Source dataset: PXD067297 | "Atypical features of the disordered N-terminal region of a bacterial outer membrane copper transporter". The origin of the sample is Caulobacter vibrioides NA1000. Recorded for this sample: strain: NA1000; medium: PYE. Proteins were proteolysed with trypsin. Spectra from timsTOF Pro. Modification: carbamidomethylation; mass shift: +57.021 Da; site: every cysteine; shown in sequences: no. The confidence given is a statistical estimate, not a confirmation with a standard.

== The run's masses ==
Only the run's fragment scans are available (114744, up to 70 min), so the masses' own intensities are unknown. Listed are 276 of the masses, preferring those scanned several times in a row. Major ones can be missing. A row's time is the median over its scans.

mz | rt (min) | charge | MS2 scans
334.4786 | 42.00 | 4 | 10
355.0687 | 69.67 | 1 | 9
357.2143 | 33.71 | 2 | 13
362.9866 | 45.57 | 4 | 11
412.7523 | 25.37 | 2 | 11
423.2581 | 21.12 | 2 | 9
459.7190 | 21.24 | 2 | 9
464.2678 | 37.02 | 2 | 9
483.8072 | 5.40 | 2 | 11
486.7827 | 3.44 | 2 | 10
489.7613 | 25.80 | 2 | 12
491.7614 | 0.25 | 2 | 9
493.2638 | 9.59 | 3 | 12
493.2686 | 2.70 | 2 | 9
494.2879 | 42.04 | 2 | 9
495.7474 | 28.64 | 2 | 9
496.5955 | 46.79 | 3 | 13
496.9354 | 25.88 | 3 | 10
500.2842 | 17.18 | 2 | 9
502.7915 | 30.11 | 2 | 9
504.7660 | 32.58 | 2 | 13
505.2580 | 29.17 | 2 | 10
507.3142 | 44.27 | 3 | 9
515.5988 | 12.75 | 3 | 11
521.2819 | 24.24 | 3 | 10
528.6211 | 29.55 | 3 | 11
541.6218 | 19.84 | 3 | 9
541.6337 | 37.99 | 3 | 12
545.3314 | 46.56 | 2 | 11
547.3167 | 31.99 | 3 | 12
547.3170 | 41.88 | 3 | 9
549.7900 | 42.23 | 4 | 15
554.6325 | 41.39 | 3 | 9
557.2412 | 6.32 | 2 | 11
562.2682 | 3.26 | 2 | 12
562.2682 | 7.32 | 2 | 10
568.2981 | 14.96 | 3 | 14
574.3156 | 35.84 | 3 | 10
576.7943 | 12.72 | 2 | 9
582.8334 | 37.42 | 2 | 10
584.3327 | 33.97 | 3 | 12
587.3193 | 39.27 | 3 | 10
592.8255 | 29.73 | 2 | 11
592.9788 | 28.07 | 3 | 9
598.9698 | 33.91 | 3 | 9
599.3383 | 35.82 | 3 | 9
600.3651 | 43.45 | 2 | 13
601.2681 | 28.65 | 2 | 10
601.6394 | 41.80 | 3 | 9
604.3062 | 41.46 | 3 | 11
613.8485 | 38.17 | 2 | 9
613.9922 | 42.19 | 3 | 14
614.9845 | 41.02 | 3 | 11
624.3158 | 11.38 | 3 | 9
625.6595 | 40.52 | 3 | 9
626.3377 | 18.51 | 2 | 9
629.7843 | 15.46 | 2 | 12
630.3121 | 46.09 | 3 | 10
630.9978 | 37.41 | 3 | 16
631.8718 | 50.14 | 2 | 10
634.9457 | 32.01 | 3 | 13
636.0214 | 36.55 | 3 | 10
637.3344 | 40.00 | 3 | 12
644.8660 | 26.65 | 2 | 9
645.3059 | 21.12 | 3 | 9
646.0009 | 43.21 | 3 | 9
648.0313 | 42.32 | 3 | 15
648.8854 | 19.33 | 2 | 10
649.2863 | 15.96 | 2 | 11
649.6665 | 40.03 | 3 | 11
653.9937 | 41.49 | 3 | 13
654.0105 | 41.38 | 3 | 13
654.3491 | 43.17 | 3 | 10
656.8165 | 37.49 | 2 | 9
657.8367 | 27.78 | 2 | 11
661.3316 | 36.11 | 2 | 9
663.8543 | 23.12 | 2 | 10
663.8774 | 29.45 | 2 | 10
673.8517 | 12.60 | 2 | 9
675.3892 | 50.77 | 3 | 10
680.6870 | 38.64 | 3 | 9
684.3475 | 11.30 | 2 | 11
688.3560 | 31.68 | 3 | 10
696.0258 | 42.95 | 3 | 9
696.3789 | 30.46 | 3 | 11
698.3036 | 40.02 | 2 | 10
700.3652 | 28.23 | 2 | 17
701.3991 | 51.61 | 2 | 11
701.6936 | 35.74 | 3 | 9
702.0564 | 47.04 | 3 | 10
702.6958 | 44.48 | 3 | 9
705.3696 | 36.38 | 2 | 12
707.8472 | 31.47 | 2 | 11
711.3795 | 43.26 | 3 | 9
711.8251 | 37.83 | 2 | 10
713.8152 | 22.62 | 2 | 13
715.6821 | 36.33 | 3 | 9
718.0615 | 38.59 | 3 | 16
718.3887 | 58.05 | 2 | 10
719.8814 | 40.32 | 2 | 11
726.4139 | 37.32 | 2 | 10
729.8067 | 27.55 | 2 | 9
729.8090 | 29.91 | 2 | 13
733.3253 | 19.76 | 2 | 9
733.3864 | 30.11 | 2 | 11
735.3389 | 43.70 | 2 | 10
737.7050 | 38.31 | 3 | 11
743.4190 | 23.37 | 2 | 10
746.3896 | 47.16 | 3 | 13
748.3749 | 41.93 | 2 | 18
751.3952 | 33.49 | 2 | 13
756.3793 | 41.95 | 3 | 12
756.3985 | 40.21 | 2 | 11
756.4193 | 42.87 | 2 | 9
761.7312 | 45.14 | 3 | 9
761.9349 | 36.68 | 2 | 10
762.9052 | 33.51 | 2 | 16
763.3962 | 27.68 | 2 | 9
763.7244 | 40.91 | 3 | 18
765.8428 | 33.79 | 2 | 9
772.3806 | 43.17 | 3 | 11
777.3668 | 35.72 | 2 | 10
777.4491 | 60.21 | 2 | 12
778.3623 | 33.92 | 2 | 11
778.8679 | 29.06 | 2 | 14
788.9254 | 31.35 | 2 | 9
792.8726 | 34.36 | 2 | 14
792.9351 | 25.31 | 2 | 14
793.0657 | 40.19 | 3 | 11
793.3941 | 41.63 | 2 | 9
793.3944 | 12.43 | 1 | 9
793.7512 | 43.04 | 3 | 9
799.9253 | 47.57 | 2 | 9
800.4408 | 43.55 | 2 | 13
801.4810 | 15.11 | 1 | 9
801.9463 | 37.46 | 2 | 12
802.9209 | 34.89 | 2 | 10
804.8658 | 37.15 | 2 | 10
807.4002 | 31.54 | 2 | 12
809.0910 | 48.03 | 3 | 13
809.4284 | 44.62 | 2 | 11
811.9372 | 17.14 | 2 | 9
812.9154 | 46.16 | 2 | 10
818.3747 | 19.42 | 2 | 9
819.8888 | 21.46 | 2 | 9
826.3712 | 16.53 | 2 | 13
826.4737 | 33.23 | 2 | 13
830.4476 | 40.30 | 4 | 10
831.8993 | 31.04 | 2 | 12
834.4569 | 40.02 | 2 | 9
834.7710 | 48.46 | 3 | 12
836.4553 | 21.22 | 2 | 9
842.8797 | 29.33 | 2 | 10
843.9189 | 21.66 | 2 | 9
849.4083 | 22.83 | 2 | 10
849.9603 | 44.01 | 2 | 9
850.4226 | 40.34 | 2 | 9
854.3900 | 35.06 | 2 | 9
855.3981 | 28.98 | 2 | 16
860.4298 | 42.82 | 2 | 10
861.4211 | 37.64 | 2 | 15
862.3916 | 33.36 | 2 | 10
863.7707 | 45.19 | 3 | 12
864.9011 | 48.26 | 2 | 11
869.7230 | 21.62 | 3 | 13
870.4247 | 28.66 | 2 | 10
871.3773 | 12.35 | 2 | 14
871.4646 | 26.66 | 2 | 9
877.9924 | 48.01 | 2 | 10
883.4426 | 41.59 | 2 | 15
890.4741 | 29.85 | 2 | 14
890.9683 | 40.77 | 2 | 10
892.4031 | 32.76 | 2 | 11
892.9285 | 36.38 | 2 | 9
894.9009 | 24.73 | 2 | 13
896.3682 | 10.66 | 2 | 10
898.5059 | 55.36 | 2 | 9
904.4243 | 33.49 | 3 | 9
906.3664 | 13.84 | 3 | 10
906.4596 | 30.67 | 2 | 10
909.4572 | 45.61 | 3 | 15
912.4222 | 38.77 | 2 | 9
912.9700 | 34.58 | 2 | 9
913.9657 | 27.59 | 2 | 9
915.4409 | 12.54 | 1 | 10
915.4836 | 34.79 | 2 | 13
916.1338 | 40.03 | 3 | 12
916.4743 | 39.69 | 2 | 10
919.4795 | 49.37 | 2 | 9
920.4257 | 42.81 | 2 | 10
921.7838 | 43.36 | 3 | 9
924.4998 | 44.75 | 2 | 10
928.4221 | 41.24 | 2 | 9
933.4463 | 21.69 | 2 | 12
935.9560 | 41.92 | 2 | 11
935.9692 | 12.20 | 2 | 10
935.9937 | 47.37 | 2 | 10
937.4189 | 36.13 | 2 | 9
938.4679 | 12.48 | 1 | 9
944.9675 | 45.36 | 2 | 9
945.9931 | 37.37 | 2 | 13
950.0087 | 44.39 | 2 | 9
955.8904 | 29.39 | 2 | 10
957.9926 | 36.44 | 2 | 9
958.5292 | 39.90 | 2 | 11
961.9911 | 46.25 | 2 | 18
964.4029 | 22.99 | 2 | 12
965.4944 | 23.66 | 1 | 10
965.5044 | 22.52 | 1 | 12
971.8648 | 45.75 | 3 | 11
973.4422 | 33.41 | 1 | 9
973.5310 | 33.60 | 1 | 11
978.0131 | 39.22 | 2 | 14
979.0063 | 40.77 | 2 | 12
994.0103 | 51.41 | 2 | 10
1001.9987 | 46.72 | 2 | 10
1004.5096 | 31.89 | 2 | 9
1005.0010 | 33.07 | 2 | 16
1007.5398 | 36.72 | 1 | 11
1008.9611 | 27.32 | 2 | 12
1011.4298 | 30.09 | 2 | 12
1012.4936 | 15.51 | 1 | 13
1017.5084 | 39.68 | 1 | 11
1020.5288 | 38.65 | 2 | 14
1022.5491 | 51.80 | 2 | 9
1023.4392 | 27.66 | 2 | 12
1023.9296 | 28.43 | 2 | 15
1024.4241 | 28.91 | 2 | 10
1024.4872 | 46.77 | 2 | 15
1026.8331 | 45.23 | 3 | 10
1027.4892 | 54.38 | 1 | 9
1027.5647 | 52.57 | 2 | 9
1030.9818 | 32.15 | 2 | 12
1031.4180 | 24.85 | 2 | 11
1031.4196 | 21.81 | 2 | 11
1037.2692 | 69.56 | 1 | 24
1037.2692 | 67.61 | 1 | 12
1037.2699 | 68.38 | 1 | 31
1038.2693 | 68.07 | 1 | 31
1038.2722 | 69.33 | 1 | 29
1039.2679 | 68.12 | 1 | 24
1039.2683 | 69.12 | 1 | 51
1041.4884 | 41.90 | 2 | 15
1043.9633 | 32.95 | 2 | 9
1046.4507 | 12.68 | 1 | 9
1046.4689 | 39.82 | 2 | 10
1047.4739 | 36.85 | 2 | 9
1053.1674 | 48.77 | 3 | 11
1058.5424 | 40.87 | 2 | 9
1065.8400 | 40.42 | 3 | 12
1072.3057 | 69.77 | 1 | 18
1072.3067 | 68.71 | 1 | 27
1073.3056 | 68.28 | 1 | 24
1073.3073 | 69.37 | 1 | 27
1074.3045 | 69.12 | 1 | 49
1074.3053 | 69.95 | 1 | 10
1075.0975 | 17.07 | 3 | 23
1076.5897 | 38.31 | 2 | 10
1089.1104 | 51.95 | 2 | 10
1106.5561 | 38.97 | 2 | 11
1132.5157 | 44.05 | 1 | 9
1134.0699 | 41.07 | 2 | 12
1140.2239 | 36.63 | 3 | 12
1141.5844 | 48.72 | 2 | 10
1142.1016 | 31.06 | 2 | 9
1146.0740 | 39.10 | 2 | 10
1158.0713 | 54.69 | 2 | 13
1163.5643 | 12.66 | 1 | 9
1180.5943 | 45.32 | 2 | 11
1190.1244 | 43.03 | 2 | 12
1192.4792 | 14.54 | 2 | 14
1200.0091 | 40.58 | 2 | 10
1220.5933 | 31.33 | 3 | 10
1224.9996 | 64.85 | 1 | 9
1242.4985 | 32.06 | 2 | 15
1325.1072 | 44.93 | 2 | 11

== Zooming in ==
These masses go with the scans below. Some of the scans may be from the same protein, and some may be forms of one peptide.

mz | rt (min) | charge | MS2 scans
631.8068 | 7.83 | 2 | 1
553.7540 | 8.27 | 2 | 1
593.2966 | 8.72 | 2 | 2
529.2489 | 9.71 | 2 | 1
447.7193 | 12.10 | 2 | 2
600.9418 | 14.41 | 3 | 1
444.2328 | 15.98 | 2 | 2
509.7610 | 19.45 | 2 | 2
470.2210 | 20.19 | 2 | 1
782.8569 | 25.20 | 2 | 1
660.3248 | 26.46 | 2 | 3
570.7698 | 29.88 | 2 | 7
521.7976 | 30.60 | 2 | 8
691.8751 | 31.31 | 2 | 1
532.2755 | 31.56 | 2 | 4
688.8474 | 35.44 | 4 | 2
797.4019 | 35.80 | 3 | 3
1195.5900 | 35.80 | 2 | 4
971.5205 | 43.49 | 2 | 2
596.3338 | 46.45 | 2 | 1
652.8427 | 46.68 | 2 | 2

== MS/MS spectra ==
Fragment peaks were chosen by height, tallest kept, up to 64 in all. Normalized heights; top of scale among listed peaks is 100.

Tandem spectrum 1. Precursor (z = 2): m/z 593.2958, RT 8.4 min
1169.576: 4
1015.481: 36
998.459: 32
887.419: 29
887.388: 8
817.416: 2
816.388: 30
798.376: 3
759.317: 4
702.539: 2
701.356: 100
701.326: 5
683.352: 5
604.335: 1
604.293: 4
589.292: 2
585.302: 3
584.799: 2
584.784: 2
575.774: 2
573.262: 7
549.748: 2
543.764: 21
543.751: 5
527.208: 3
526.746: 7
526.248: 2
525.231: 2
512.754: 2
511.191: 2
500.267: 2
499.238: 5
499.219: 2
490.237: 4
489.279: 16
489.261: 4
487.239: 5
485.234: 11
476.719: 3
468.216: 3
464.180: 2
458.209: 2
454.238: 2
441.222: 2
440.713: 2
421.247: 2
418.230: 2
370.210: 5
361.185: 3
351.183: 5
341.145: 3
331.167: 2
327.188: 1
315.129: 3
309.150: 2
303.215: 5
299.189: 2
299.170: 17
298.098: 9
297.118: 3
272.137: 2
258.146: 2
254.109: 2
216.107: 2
First choice: VAQADPDADRK
Posterior probability: 99%
Peak assignments:
| m/z | ion |
|---|---|
| 272.137 | internal-DR |
| 299.170 | b3 |
| 303.215 | y2 |
| 315.129 | internal-QAD |
| 351.183 | y6++ |
| 370.210 | b4 |
| 468.216 | b5-NH3 |
| 485.234 | b5 |
| 489.279 | y4 |
| 499.238 | y9-H2O++ |
| 543.764 | y10++ |
| 584.784 | precursor-NH3++ |
| 683.352 | y6-H2O |
| 701.356 | y6 |
| 798.376 | y7-H2O |
| 816.388 | y7 |
| 887.419 | y8 |
| 998.459 | y9-NH3 |
| 1015.481 | y9 |

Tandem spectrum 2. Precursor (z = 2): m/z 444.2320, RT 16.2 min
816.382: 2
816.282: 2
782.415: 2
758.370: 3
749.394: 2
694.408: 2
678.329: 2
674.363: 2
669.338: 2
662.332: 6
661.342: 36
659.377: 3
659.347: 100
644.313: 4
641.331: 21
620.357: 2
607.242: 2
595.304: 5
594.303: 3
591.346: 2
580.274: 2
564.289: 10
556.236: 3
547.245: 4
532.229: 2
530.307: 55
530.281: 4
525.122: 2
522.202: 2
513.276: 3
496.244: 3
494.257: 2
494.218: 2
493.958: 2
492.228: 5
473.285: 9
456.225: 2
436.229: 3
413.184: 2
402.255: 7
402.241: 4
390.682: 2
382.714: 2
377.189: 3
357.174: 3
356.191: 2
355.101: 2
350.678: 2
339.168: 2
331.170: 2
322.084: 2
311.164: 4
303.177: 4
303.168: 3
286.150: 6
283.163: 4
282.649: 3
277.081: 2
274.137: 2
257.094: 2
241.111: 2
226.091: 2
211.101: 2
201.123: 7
First choice: DIEGAVQR
Posterior probability: 99%
Peak assignments:
| m/z | ion |
|---|---|
| 201.123 | a2 |
| 286.150 | y2-NH3 |
| 303.177 | y2 |
| 356.191 | internal-GAVQ |
| 402.241 | y3 |
| 473.285 | y4 |
| 513.276 | y5-NH3 |
| 530.307 | y5 |
| 641.331 | y6-H2O |
| 659.347 | y6 |

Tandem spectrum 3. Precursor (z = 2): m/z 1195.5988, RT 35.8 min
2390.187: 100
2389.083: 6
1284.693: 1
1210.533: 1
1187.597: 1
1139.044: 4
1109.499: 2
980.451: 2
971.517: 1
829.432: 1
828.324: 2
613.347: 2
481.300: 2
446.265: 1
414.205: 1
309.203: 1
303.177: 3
First choice: LPPLEADEDETPIAASQPAAAQR
Posterior probability: 90%
Peak assignments:
| m/z | ion |
|---|---|
| 303.177 | y2 |
| 613.347 | y6 |
| 980.451 | b9 |
| 1109.499 | b10 |
| 1139.044 | y22++ |
| 1210.533 | b11 |
| 2390.187 | precursor |

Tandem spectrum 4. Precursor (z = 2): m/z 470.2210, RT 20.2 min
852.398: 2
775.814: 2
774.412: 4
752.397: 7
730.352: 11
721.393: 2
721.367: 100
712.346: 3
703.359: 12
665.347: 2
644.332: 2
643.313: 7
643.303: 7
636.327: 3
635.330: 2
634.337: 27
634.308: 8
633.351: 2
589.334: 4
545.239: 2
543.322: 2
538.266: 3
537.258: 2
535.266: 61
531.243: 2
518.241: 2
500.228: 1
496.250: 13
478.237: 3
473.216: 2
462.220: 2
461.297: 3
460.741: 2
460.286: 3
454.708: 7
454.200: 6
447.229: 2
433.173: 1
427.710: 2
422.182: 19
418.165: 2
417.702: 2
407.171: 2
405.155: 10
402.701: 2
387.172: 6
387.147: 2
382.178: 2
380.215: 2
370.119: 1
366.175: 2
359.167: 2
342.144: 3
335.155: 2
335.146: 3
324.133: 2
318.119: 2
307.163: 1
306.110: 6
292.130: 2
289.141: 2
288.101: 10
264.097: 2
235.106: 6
First choice: SMSVISCR
Posterior probability: 99%
Peak assignments:
| m/z | ion |
|---|---|
| 288.101 | b3-H2O |
| 306.110 | b3 |
| 318.119 | y2-NH3 |
| 335.146 | y2 |
| 387.172 | b4-H2O |
| 405.155 | y3-NH3 |
| 417.702 | y7-H2O++ |
| 422.182 | y3 |
| 518.241 | y4-NH3 |
| 535.266 | y4 |
| 634.337 | y5 |
| 703.359 | y6-H2O |
| 721.367 | y6 |
| 852.398 | y7 |

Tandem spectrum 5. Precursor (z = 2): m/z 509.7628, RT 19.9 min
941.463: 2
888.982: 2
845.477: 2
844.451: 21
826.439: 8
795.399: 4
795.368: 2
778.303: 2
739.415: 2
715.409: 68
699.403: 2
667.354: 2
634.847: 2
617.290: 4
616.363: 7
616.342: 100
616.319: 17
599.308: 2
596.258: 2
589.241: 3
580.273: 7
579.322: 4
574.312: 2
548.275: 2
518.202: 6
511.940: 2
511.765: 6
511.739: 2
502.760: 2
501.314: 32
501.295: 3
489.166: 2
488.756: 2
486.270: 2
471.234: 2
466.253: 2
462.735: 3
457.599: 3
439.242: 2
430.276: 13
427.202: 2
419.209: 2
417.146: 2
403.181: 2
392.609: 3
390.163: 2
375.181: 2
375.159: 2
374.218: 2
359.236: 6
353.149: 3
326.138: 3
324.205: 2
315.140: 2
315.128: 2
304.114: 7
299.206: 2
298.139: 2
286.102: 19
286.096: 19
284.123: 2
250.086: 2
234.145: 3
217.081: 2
First choice: SSEVDAAALR
Posterior probability: 99%
Peak assignments:
| m/z | ion |
|---|---|
| 217.081 | internal-SE |
| 286.102 | b3-H2O |
| 304.114 | b3 |
| 359.236 | y3 |
| 403.181 | b4 |
| 430.276 | y4 |
| 466.253 | y9++ |
| 501.314 | y5 |
| 518.202 | b5 |
| 589.241 | b6 |
| 599.308 | y6-NH3 |
| 616.342 | y6 |
| 715.409 | y7 |
| 826.439 | y8-H2O |
| 844.451 | y8 |

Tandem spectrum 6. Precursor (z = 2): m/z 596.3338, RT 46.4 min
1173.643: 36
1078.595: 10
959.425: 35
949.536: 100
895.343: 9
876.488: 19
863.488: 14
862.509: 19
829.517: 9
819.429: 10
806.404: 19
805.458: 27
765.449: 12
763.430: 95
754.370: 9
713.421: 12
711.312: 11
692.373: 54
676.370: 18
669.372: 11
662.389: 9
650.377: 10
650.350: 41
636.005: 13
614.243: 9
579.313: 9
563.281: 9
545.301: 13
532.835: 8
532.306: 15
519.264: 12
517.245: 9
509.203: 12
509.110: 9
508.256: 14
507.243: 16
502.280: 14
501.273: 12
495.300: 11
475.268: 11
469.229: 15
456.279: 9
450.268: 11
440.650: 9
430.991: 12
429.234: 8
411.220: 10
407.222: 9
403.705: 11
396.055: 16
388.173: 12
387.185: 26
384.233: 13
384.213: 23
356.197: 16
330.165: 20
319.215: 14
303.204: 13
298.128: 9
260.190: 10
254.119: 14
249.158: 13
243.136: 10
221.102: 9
First choice: LESVLAEFGVK
Posterior probability: 99%
Peak assignments:
| m/z | ion |
|---|---|
| 243.136 | b2 |
| 303.204 | y3 |
| 330.165 | b3 |
| 411.220 | b4-H2O |
| 429.234 | b4 |
| 450.268 | y4 |
| 475.268 | y9++ |
| 579.313 | y5 |
| 650.350 | y6 |
| 763.430 | y7 |
| 862.509 | y8 |
| 949.536 | y9 |
| 1078.595 | y10 |

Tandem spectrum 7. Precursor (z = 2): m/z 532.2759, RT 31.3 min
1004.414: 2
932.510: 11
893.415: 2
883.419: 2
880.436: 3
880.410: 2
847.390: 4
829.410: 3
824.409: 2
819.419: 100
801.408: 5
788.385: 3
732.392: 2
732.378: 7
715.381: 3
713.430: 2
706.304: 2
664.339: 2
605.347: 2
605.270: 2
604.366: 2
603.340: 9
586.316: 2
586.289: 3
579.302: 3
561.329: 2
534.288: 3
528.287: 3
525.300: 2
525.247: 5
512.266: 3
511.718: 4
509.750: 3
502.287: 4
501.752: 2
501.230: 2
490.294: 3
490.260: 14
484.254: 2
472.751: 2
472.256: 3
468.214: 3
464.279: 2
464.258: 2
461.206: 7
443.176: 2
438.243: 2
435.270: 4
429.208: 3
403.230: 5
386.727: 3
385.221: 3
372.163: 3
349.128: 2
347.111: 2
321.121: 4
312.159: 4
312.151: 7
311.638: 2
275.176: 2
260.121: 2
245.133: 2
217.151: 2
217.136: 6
First choice: MISEISLDR
Posterior probability: 99%
Peak assignments:
| m/z | ion |
|---|---|
| 217.136 | a2 |
| 245.133 | b2 |
| 385.221 | y3-H2O |
| 403.230 | y3 |
| 461.206 | b4 |
| 472.256 | y4-H2O |
| 490.260 | y4 |
| 586.316 | y5-NH3 |
| 603.340 | y5 |
| 732.392 | y6 |
| 801.408 | y7-H2O |
| 819.419 | y7 |
| 932.510 | y8 |

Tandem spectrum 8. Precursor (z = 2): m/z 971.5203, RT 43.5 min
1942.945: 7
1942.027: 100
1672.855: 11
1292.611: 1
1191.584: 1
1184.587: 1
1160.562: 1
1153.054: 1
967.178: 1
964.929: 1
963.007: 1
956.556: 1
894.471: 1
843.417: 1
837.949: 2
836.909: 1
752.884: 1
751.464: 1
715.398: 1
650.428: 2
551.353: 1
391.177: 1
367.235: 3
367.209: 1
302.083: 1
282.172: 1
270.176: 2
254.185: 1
First choice: GVIPALVTPFRDGEVDEK
Posterior probability: 90%
Peak assignments:
| m/z | ion |
|---|---|
| 270.176 | b3 |
| 367.235 | b4 |
| 391.177 | y3 |
| 551.353 | b6 |
| 650.428 | b7 |
| 751.464 | b8 |
| 752.884 | y13++ |
| 963.007 | precursor-NH3++ |
| 1191.584 | y10 |
| 1292.611 | y11 |
| 1672.855 | y15 |
| 1942.027 | precursor |

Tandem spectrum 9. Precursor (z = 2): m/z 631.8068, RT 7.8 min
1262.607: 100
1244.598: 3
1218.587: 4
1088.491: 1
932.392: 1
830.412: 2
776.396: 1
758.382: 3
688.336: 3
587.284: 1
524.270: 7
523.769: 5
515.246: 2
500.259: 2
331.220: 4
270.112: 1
First choice: TDQAAATSADRR
Posterior probability: 90%
Peak assignments:
| m/z | ion |
|---|---|
| 331.220 | y2 |
| 500.259 | y4-NH3 |
| 523.769 | y10++ |
| 524.270 | y10++ isotope |
| 587.284 | y5-NH3 |
| 688.336 | y6-NH3 |
| 758.382 | y7-H2O |
| 776.396 | y7 |
| 830.412 | y8-NH3 |
| 932.392 | b10 |
| 1088.491 | b11 |
| 1262.607 | precursor |

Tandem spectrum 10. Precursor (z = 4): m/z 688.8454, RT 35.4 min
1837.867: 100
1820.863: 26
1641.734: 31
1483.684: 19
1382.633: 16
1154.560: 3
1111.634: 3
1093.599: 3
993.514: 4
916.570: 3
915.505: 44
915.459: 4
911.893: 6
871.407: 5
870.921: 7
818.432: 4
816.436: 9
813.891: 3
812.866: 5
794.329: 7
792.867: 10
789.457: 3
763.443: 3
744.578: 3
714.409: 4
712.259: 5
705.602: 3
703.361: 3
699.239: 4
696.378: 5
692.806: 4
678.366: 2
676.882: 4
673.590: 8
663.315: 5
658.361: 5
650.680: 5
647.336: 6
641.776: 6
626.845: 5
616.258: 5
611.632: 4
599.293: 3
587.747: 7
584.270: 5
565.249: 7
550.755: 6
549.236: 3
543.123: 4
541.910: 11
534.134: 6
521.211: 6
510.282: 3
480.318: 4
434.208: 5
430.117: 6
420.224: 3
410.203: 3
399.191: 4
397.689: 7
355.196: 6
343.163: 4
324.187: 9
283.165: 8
First choice: [Gln->pyro-Glu]-QIAGGVHGLVPVGTTGETSTLSHEEHR
Posterior probability: 90%
Peak assignments:
| m/z | ion |
|---|---|
| 355.196 | internal-PVGT |
| 410.203 | b5 |
| 626.845 | b14-NH3++ |
| 663.315 | y11++ |
| 676.882 | b15-H2O++ |
| 703.361 | b8 |
| 792.867 | y14++ |
| 812.866 | y15-NH3++ |
| 816.436 | b9 |
| 870.921 | y16++ |
| 915.505 | b10 |
| 1093.599 | b12-H2O |
| 1111.634 | b12 |
| 1382.633 | y12 |
| 1483.684 | y13 |
| 1641.734 | y15 |
| 1820.863 | y17-NH3 |
| 1837.867 | y17 |

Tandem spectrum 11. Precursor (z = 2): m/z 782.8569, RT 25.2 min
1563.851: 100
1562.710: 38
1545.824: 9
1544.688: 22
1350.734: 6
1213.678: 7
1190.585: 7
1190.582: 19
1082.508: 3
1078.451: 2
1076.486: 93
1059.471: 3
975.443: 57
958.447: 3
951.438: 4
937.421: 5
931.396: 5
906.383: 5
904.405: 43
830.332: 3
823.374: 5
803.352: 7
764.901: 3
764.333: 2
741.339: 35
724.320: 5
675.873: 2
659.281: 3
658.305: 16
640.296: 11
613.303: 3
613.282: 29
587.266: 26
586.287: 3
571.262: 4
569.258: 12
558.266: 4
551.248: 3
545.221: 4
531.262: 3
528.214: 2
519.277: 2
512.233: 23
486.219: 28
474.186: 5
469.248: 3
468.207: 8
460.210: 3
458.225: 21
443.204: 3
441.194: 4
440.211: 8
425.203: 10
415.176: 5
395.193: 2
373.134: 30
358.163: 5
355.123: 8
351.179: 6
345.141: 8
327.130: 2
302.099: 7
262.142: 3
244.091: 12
First choice: unassigned
Several fragments fit a peptide of similar m/z: AGDELTAYQTSYDK (2+, m/z 781.35): b3 244.091, y2 262.142, b4 373.134, y3 425.203, b5 486.219, y4 512.233, b6 587.266, y5 613.282, b7 658.305, y6 741.339, y7 904.405, y8 975.443, y9 1076.486

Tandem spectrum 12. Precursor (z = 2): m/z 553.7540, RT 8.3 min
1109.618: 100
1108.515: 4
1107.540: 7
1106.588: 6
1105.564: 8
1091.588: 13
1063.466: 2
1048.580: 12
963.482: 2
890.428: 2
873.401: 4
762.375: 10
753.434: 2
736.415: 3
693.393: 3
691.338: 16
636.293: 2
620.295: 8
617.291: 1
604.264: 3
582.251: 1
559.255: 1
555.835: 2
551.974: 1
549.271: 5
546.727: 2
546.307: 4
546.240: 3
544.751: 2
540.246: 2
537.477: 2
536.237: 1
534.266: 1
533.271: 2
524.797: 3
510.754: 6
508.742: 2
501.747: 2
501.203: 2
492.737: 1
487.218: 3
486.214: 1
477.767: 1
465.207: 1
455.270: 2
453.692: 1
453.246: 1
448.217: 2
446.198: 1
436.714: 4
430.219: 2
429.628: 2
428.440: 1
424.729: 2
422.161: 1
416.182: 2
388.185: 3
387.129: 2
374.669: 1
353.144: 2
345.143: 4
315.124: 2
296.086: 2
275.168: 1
First choice: TDQAAATSADR
Posterior probability: 99%
Peak assignments:
| m/z | ion |
|---|---|
| 345.143 | b3 |
| 388.185 | a4 |
| 416.182 | b4 |
| 436.714 | y9-H2O++ |
| 448.217 | y4 |
| 487.218 | b5 |
| 540.246 | b6-H2O |
| 544.751 | precursor-H2O++ |
| 549.271 | y5 |
| 620.295 | y6 |
| 691.338 | y7 |
| 762.375 | y8 |
| 873.401 | y9-NH3 |
| 890.428 | y9 |

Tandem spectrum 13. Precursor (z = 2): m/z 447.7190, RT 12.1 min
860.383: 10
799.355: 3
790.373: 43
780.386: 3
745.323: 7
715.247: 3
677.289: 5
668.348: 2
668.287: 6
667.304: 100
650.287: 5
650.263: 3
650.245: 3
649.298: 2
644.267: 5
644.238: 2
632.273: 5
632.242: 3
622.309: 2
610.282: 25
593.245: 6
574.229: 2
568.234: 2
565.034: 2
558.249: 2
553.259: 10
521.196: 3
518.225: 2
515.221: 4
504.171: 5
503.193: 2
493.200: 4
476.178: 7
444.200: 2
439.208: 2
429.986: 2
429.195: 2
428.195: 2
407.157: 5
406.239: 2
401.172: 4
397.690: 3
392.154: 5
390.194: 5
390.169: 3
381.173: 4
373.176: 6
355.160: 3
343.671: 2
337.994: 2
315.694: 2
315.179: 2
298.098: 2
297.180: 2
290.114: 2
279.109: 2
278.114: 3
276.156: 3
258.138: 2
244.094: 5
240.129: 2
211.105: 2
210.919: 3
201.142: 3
First choice: NIGGYNEK
Posterior probability: 99%
Peak assignments:
| m/z | ion |
|---|---|
| 211.105 | b2-NH3 |
| 244.094 | internal-NE |
| 276.156 | y2 |
| 278.114 | internal-YN |
| 373.176 | y3-NH3 |
| 390.194 | y3 |
| 392.154 | internal-GGYN |
| 407.157 | internal-YNE |
| 439.208 | precursor-NH3++ |
| 553.259 | y4 |
| 610.282 | y5 |
| 649.298 | y6-H2O |
| 667.304 | y6 |
| 780.386 | y7 |

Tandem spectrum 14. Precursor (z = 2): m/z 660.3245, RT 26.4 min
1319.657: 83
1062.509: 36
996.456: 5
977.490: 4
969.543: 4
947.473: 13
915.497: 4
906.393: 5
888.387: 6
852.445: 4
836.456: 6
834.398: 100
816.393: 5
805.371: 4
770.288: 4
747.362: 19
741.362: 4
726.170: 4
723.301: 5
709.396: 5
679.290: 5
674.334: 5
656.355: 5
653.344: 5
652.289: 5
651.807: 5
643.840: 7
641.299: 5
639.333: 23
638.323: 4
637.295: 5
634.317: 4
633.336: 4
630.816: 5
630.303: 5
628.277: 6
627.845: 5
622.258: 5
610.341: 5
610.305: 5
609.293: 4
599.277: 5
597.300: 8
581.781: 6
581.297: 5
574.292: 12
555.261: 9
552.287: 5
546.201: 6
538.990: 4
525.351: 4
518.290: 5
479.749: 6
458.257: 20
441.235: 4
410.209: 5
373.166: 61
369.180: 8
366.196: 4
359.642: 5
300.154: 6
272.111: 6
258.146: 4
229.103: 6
First choice: TGVDISNDTLER
Posterior probability: 99%
Peak assignments:
| m/z | ion |
|---|---|
| 258.146 | b3 |
| 373.166 | b4 |
| 518.290 | y4 |
| 581.297 | y10++ |
| 651.807 | precursor-NH3++ |
| 747.362 | y6 |
| 816.393 | y7-H2O |
| 834.398 | y7 |
| 947.473 | y8 |
| 1062.509 | y9 |

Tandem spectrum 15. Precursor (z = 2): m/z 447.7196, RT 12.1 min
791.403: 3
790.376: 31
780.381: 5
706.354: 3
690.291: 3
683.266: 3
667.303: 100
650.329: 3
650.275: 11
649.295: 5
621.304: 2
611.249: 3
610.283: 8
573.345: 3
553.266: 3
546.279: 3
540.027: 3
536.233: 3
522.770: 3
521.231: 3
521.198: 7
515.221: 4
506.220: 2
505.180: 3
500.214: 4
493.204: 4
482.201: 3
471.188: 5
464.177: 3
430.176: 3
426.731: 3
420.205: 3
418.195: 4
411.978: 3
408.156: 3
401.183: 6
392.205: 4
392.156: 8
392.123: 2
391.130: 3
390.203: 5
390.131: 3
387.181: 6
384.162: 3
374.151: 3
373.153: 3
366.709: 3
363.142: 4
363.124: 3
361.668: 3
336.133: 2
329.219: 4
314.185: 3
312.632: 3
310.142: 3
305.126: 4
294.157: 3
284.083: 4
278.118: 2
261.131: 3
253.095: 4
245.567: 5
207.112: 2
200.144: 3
Same precursor as scan 13 and at about the same time. The peaks in common include scan 13's y3, y4, y5, y6 and y7.
First choice: NIGGYNEK
Posterior probability: 99%
Peak assignments:
| m/z | ion |
|---|---|
| 390.203 | y3 |
| 392.156 | internal-GGYN |
| 464.177 | internal-GYNE |
| 536.233 | y4-NH3 |
| 553.266 | y4 |
| 610.283 | y5 |
| 649.295 | y6-H2O |
| 650.275 | y6-NH3 |
| 667.303 | y6 |
| 780.381 | y7 |

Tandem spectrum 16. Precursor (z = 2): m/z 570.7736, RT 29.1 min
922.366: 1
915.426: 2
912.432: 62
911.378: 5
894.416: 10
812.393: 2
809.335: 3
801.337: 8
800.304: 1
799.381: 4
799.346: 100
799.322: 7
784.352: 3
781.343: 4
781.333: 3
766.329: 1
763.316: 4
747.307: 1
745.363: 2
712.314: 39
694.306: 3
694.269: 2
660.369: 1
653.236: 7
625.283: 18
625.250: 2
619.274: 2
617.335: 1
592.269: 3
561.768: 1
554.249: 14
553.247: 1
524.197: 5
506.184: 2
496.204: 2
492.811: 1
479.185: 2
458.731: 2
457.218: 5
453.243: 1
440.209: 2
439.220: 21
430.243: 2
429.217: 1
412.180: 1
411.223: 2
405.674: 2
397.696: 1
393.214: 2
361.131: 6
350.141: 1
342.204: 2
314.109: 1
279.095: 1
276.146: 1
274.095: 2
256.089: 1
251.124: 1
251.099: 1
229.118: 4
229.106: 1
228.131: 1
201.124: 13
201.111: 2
First choice: DLLSSADYEK
Posterior probability: 99%
Peak assignments:
| m/z | ion |
|---|---|
| 201.124 | a2 |
| 229.118 | b2 |
| 279.095 | internal-DY |
| 342.204 | b3 |
| 411.223 | b4-H2O |
| 439.220 | y3 |
| 554.249 | y4 |
| 561.768 | precursor-H2O++ |
| 625.283 | y5 |
| 694.306 | y6-H2O |
| 712.314 | y6 |
| 781.333 | y7-H2O |
| 799.346 | y7 |
| 894.416 | y8-H2O |
| 912.432 | y8 |

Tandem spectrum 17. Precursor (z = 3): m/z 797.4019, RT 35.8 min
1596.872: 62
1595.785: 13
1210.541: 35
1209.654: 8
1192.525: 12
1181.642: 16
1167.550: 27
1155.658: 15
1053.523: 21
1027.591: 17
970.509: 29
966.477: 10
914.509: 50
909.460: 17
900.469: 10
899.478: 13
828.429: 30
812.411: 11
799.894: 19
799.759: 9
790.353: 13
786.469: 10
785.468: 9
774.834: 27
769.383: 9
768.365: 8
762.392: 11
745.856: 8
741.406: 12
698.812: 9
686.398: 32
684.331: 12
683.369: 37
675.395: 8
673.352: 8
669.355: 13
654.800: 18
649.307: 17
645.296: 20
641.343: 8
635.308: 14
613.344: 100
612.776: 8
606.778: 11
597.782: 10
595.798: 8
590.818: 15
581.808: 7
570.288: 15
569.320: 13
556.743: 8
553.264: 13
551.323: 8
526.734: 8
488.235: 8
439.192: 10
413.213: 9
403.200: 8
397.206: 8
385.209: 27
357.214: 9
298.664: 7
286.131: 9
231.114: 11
First choice: LPPLEADEDETPIAASQPAAAQR
Posterior probability: 90%
Peak assignments:
| m/z | ion |
|---|---|
| 298.664 | y6-NH3++ |
| 590.818 | y12++ |
| 613.344 | y6 |
| 641.343 | y13++ |
| 741.406 | y7 |
| 828.429 | y8 |
| 899.478 | y9 |
| 970.509 | y10 |
| 1192.525 | b11-H2O |
| 1210.541 | b11 |

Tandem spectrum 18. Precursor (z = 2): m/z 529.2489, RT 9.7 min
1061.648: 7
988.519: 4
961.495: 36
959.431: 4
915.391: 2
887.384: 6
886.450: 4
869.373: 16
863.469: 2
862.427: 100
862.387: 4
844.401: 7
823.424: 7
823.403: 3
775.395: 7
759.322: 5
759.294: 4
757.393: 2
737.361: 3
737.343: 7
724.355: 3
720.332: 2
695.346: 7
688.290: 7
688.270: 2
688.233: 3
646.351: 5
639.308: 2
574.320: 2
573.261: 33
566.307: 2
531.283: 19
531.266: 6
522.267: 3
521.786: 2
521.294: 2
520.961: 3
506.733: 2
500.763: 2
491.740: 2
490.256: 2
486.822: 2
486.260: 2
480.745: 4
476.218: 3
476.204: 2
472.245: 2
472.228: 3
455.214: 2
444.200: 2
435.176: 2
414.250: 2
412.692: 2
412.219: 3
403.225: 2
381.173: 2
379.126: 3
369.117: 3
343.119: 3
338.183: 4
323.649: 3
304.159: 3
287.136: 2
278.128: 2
Relative to scan 1, the neutral mass is about 128.09 Da lighter. Moved by the same mass, divided by the ion's charge: scan 1's y6 to 573.261 (y5 here), y6++ to 287.136 (y5++ here), y7 to 688.290 (y6 here), y8 to 759.322 (y7 here), y9 to 887.384 (y8 here).
First choice: VAQADPDADR
Posterior probability: 99%
Peak assignments:
| m/z | ion |
|---|---|
| 278.128 | y5-H2O++ |
| 287.136 | y5++ |
| 444.200 | y8++ |
| 476.204 | y4 |
| 573.261 | y5 |
| 688.290 | y6 |
| 759.322 | y7 |
| 869.373 | y8-H2O |
| 887.384 | y8 |

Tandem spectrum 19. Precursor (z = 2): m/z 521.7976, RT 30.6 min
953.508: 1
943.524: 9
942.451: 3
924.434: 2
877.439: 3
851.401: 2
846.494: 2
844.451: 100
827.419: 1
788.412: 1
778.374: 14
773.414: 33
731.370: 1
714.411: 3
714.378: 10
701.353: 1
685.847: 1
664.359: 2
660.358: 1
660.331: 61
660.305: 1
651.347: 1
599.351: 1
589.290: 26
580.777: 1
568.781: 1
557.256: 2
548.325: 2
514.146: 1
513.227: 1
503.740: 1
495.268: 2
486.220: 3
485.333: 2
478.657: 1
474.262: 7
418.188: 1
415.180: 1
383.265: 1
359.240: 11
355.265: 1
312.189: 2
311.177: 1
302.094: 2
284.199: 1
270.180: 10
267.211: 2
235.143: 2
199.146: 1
First choice: VVALADDIAR
Posterior probability: 99%
Peak assignments:
| m/z | ion |
|---|---|
| 199.146 | b2 |
| 270.180 | b3 |
| 284.199 | internal-VAL |
| 359.240 | y3 |
| 383.265 | b4 |
| 415.180 | internal-LADD |
| 474.262 | y4 |
| 589.290 | y5 |
| 660.331 | y6 |
| 773.414 | y7 |
| 827.419 | y8-NH3 |
| 844.451 | y8 |
| 943.524 | y9 |

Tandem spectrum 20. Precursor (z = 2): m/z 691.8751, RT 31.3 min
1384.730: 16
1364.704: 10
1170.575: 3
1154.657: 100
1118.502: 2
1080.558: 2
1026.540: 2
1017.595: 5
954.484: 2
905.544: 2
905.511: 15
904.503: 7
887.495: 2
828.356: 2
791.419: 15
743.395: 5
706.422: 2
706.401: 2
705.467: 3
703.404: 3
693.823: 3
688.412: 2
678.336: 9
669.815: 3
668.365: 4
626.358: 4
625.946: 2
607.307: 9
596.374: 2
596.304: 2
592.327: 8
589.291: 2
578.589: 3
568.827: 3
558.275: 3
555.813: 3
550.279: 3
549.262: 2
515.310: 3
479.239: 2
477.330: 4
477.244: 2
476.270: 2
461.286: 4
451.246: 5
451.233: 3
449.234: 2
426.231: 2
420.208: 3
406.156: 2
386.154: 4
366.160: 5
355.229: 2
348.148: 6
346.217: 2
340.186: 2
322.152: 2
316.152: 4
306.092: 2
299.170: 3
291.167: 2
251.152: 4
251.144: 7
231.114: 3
First choice: MPHLLIAGTTGSGK
Posterior probability: 99%
Peak assignments:
| m/z | ion |
|---|---|
| 251.152 | internal-HL |
| 291.167 | y3 |
| 348.148 | b3-H2O |
| 366.160 | b3 |
| 449.234 | y5 |
| 451.246 | a4 |
| 461.286 | internal-PHLL |
| 479.239 | b4 |
| 550.279 | y6 |
| 568.827 | y12-H2O++ |
| 589.291 | y7-H2O |
| 592.327 | b5 |
| 607.307 | y7 |
| 626.358 | y13++ |
| 678.336 | y8 |
| 791.419 | y9 |
| 887.495 | y10-NH3 |
| 904.503 | y10 |
| 1017.595 | y11 |
| 1154.657 | y12 |

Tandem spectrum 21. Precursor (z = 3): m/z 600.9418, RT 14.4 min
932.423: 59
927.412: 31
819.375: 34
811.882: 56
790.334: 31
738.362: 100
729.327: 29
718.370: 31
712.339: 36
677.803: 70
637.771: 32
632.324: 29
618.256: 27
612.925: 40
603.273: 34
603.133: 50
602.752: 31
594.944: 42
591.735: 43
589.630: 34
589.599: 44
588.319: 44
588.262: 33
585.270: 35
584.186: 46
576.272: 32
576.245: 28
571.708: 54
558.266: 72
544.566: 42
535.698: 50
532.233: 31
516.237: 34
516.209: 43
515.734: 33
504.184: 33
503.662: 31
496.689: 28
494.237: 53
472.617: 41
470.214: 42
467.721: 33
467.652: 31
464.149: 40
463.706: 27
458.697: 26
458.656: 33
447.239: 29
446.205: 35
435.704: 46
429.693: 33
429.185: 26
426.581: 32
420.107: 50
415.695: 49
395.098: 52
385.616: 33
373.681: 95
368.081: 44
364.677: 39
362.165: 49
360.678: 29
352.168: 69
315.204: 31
First choice: YNRPSQEGMYQHYK
Posterior probability: 45%
Other possibilities: something unlisted (prob. 55%)
Peak assignments:
| m/z | ion |
|---|---|
| 364.677 | b6-H2O++ |
| 373.681 | b6++ |
| 429.185 | internal-YQH |
| 429.693 | b7-NH3++ |
| 447.239 | y3 |
| 463.706 | y7++ |
| 532.233 | b9++ |
| 558.266 | y4-NH3 |
| 594.944 | precursor-H2O+++ |
| 677.803 | b11++ |
| 729.327 | b6-NH3 |
| 738.362 | y5 |
| 819.375 | y13++ |
| 932.423 | b8 |

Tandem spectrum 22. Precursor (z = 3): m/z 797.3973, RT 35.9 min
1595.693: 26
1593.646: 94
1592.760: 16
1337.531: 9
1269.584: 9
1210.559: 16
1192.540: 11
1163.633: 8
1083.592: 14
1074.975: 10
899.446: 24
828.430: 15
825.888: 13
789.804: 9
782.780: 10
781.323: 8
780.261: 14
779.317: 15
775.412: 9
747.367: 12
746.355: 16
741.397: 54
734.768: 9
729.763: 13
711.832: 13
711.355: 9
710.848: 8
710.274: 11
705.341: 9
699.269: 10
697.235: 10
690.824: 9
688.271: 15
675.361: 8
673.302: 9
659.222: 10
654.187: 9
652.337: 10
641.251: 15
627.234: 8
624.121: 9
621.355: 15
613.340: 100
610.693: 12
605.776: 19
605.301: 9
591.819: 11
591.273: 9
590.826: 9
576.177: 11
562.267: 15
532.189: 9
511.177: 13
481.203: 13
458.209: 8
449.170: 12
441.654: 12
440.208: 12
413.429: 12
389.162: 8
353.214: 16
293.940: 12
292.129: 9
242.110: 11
The same precursor as scan 17 and at about the same time. The peaks in common include scan 17's b11, y6, y7, y8 and y12++.
First choice: LPPLEADEDETPIAASQPAAAQR
Posterior probability: 90%
Peak assignments:
| m/z | ion |
|---|---|
| 590.826 | y12++ |
| 613.340 | y6 |
| 621.355 | b6 |
| 741.397 | y7 |
| 828.430 | y8 |
| 1083.592 | y11 |
| 1163.633 | y12-NH3 |
| 1192.540 | b11-H2O |
| 1210.559 | b11 |

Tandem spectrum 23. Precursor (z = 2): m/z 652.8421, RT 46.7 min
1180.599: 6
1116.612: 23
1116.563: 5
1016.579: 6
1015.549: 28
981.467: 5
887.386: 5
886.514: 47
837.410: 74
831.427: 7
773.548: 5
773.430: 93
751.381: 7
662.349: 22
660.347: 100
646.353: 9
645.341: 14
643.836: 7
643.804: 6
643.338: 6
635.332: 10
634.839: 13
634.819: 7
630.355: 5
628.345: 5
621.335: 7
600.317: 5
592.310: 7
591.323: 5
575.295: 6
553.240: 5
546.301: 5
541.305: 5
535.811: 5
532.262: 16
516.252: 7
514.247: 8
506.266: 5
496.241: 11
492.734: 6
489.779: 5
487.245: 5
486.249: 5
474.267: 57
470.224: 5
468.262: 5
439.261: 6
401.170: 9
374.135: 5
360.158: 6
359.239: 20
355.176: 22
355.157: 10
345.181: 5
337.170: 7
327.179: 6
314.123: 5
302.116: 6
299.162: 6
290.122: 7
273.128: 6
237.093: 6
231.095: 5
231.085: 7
First choice: STTELLWDAIR
Posterior probability: 99%
Peak assignments:
| m/z | ion |
|---|---|
| 302.116 | internal-WD |
| 359.239 | y3 |
| 401.170 | b4-H2O |
| 474.267 | y4 |
| 514.247 | b5-H2O |
| 532.262 | b5 |
| 600.317 | y10-H2O++ |
| 643.836 | precursor-H2O++ |
| 645.341 | b6 |
| 660.347 | y5 |
| 773.430 | y6 |
| 831.427 | b7 |
| 886.514 | y7 |
| 1015.549 | y8 |
| 1116.612 | y9 |

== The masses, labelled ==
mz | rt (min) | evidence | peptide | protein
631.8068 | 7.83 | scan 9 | TDQAAATSADRR | cheW
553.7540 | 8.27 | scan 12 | TDQAAATSADR | cheW
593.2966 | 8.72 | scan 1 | VAQADPDADRK | ftsK
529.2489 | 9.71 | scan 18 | VAQADPDADR | ftsK
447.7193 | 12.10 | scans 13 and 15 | NIGGYNEK | ftsK
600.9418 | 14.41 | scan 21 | YNRPSQEGMYQHYK (only a guess) | dapA, if the peptide is right
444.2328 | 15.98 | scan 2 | DIEGAVQR | ftsK
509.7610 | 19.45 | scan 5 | SSEVDAAALR | ftsK
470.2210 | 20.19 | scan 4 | SMSVISCR | ftsK
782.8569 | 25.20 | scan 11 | no label | -
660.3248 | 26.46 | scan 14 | TGVDISNDTLER | dapA
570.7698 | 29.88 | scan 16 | DLLSSADYEK | ftsK
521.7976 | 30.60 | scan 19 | VVALADDIAR | ftsK
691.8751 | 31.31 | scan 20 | MPHLLIAGTTGSGK | ftsK
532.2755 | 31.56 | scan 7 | MISEISLDR | cheW
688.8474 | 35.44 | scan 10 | [Gln->pyro-Glu]-QIAGGVHGLVPVGTTGETSTLSHEEHR | dapA
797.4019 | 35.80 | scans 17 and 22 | LPPLEADEDETPIAASQPAAAQR | ftsK
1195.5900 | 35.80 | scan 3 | LPPLEADEDETPIAASQPAAAQR | ftsK
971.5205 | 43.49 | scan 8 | GVIPALVTPFRDGEVDEK | dapA
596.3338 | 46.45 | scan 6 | LESVLAEFGVK | ftsK
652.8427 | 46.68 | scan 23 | STTELLWDAIR | ftsK

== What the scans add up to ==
- Scans 1, 2, 3, 4, 5, 6, 13, 15, 16, 17, 18, 19, 20, 22 and 23: 12 peptides of DNA translocase FtsK (ftsK, Q9A262). These scans cover residues 8-18, 101-111, 244-266, 336-345, 351-361, 389-406, 432-441, 466-479, 556-563 and 620-627 of its 819 residues.
- Scans 7, 9 and 12: 3 peptides of Chemotaxis protein CheW (cheW, O87715). These scans cover residues 2-13 and 137-145 of its 155 residues.
- Scans 8, 10 and 14: 3 peptides of 4-hydroxy-tetrahydrodipicolinate synthase (dapA, Q9A900). These scans cover residues 8-25, 34-60 and 142-153 of its 294 residues. Scan 21 may belong here too.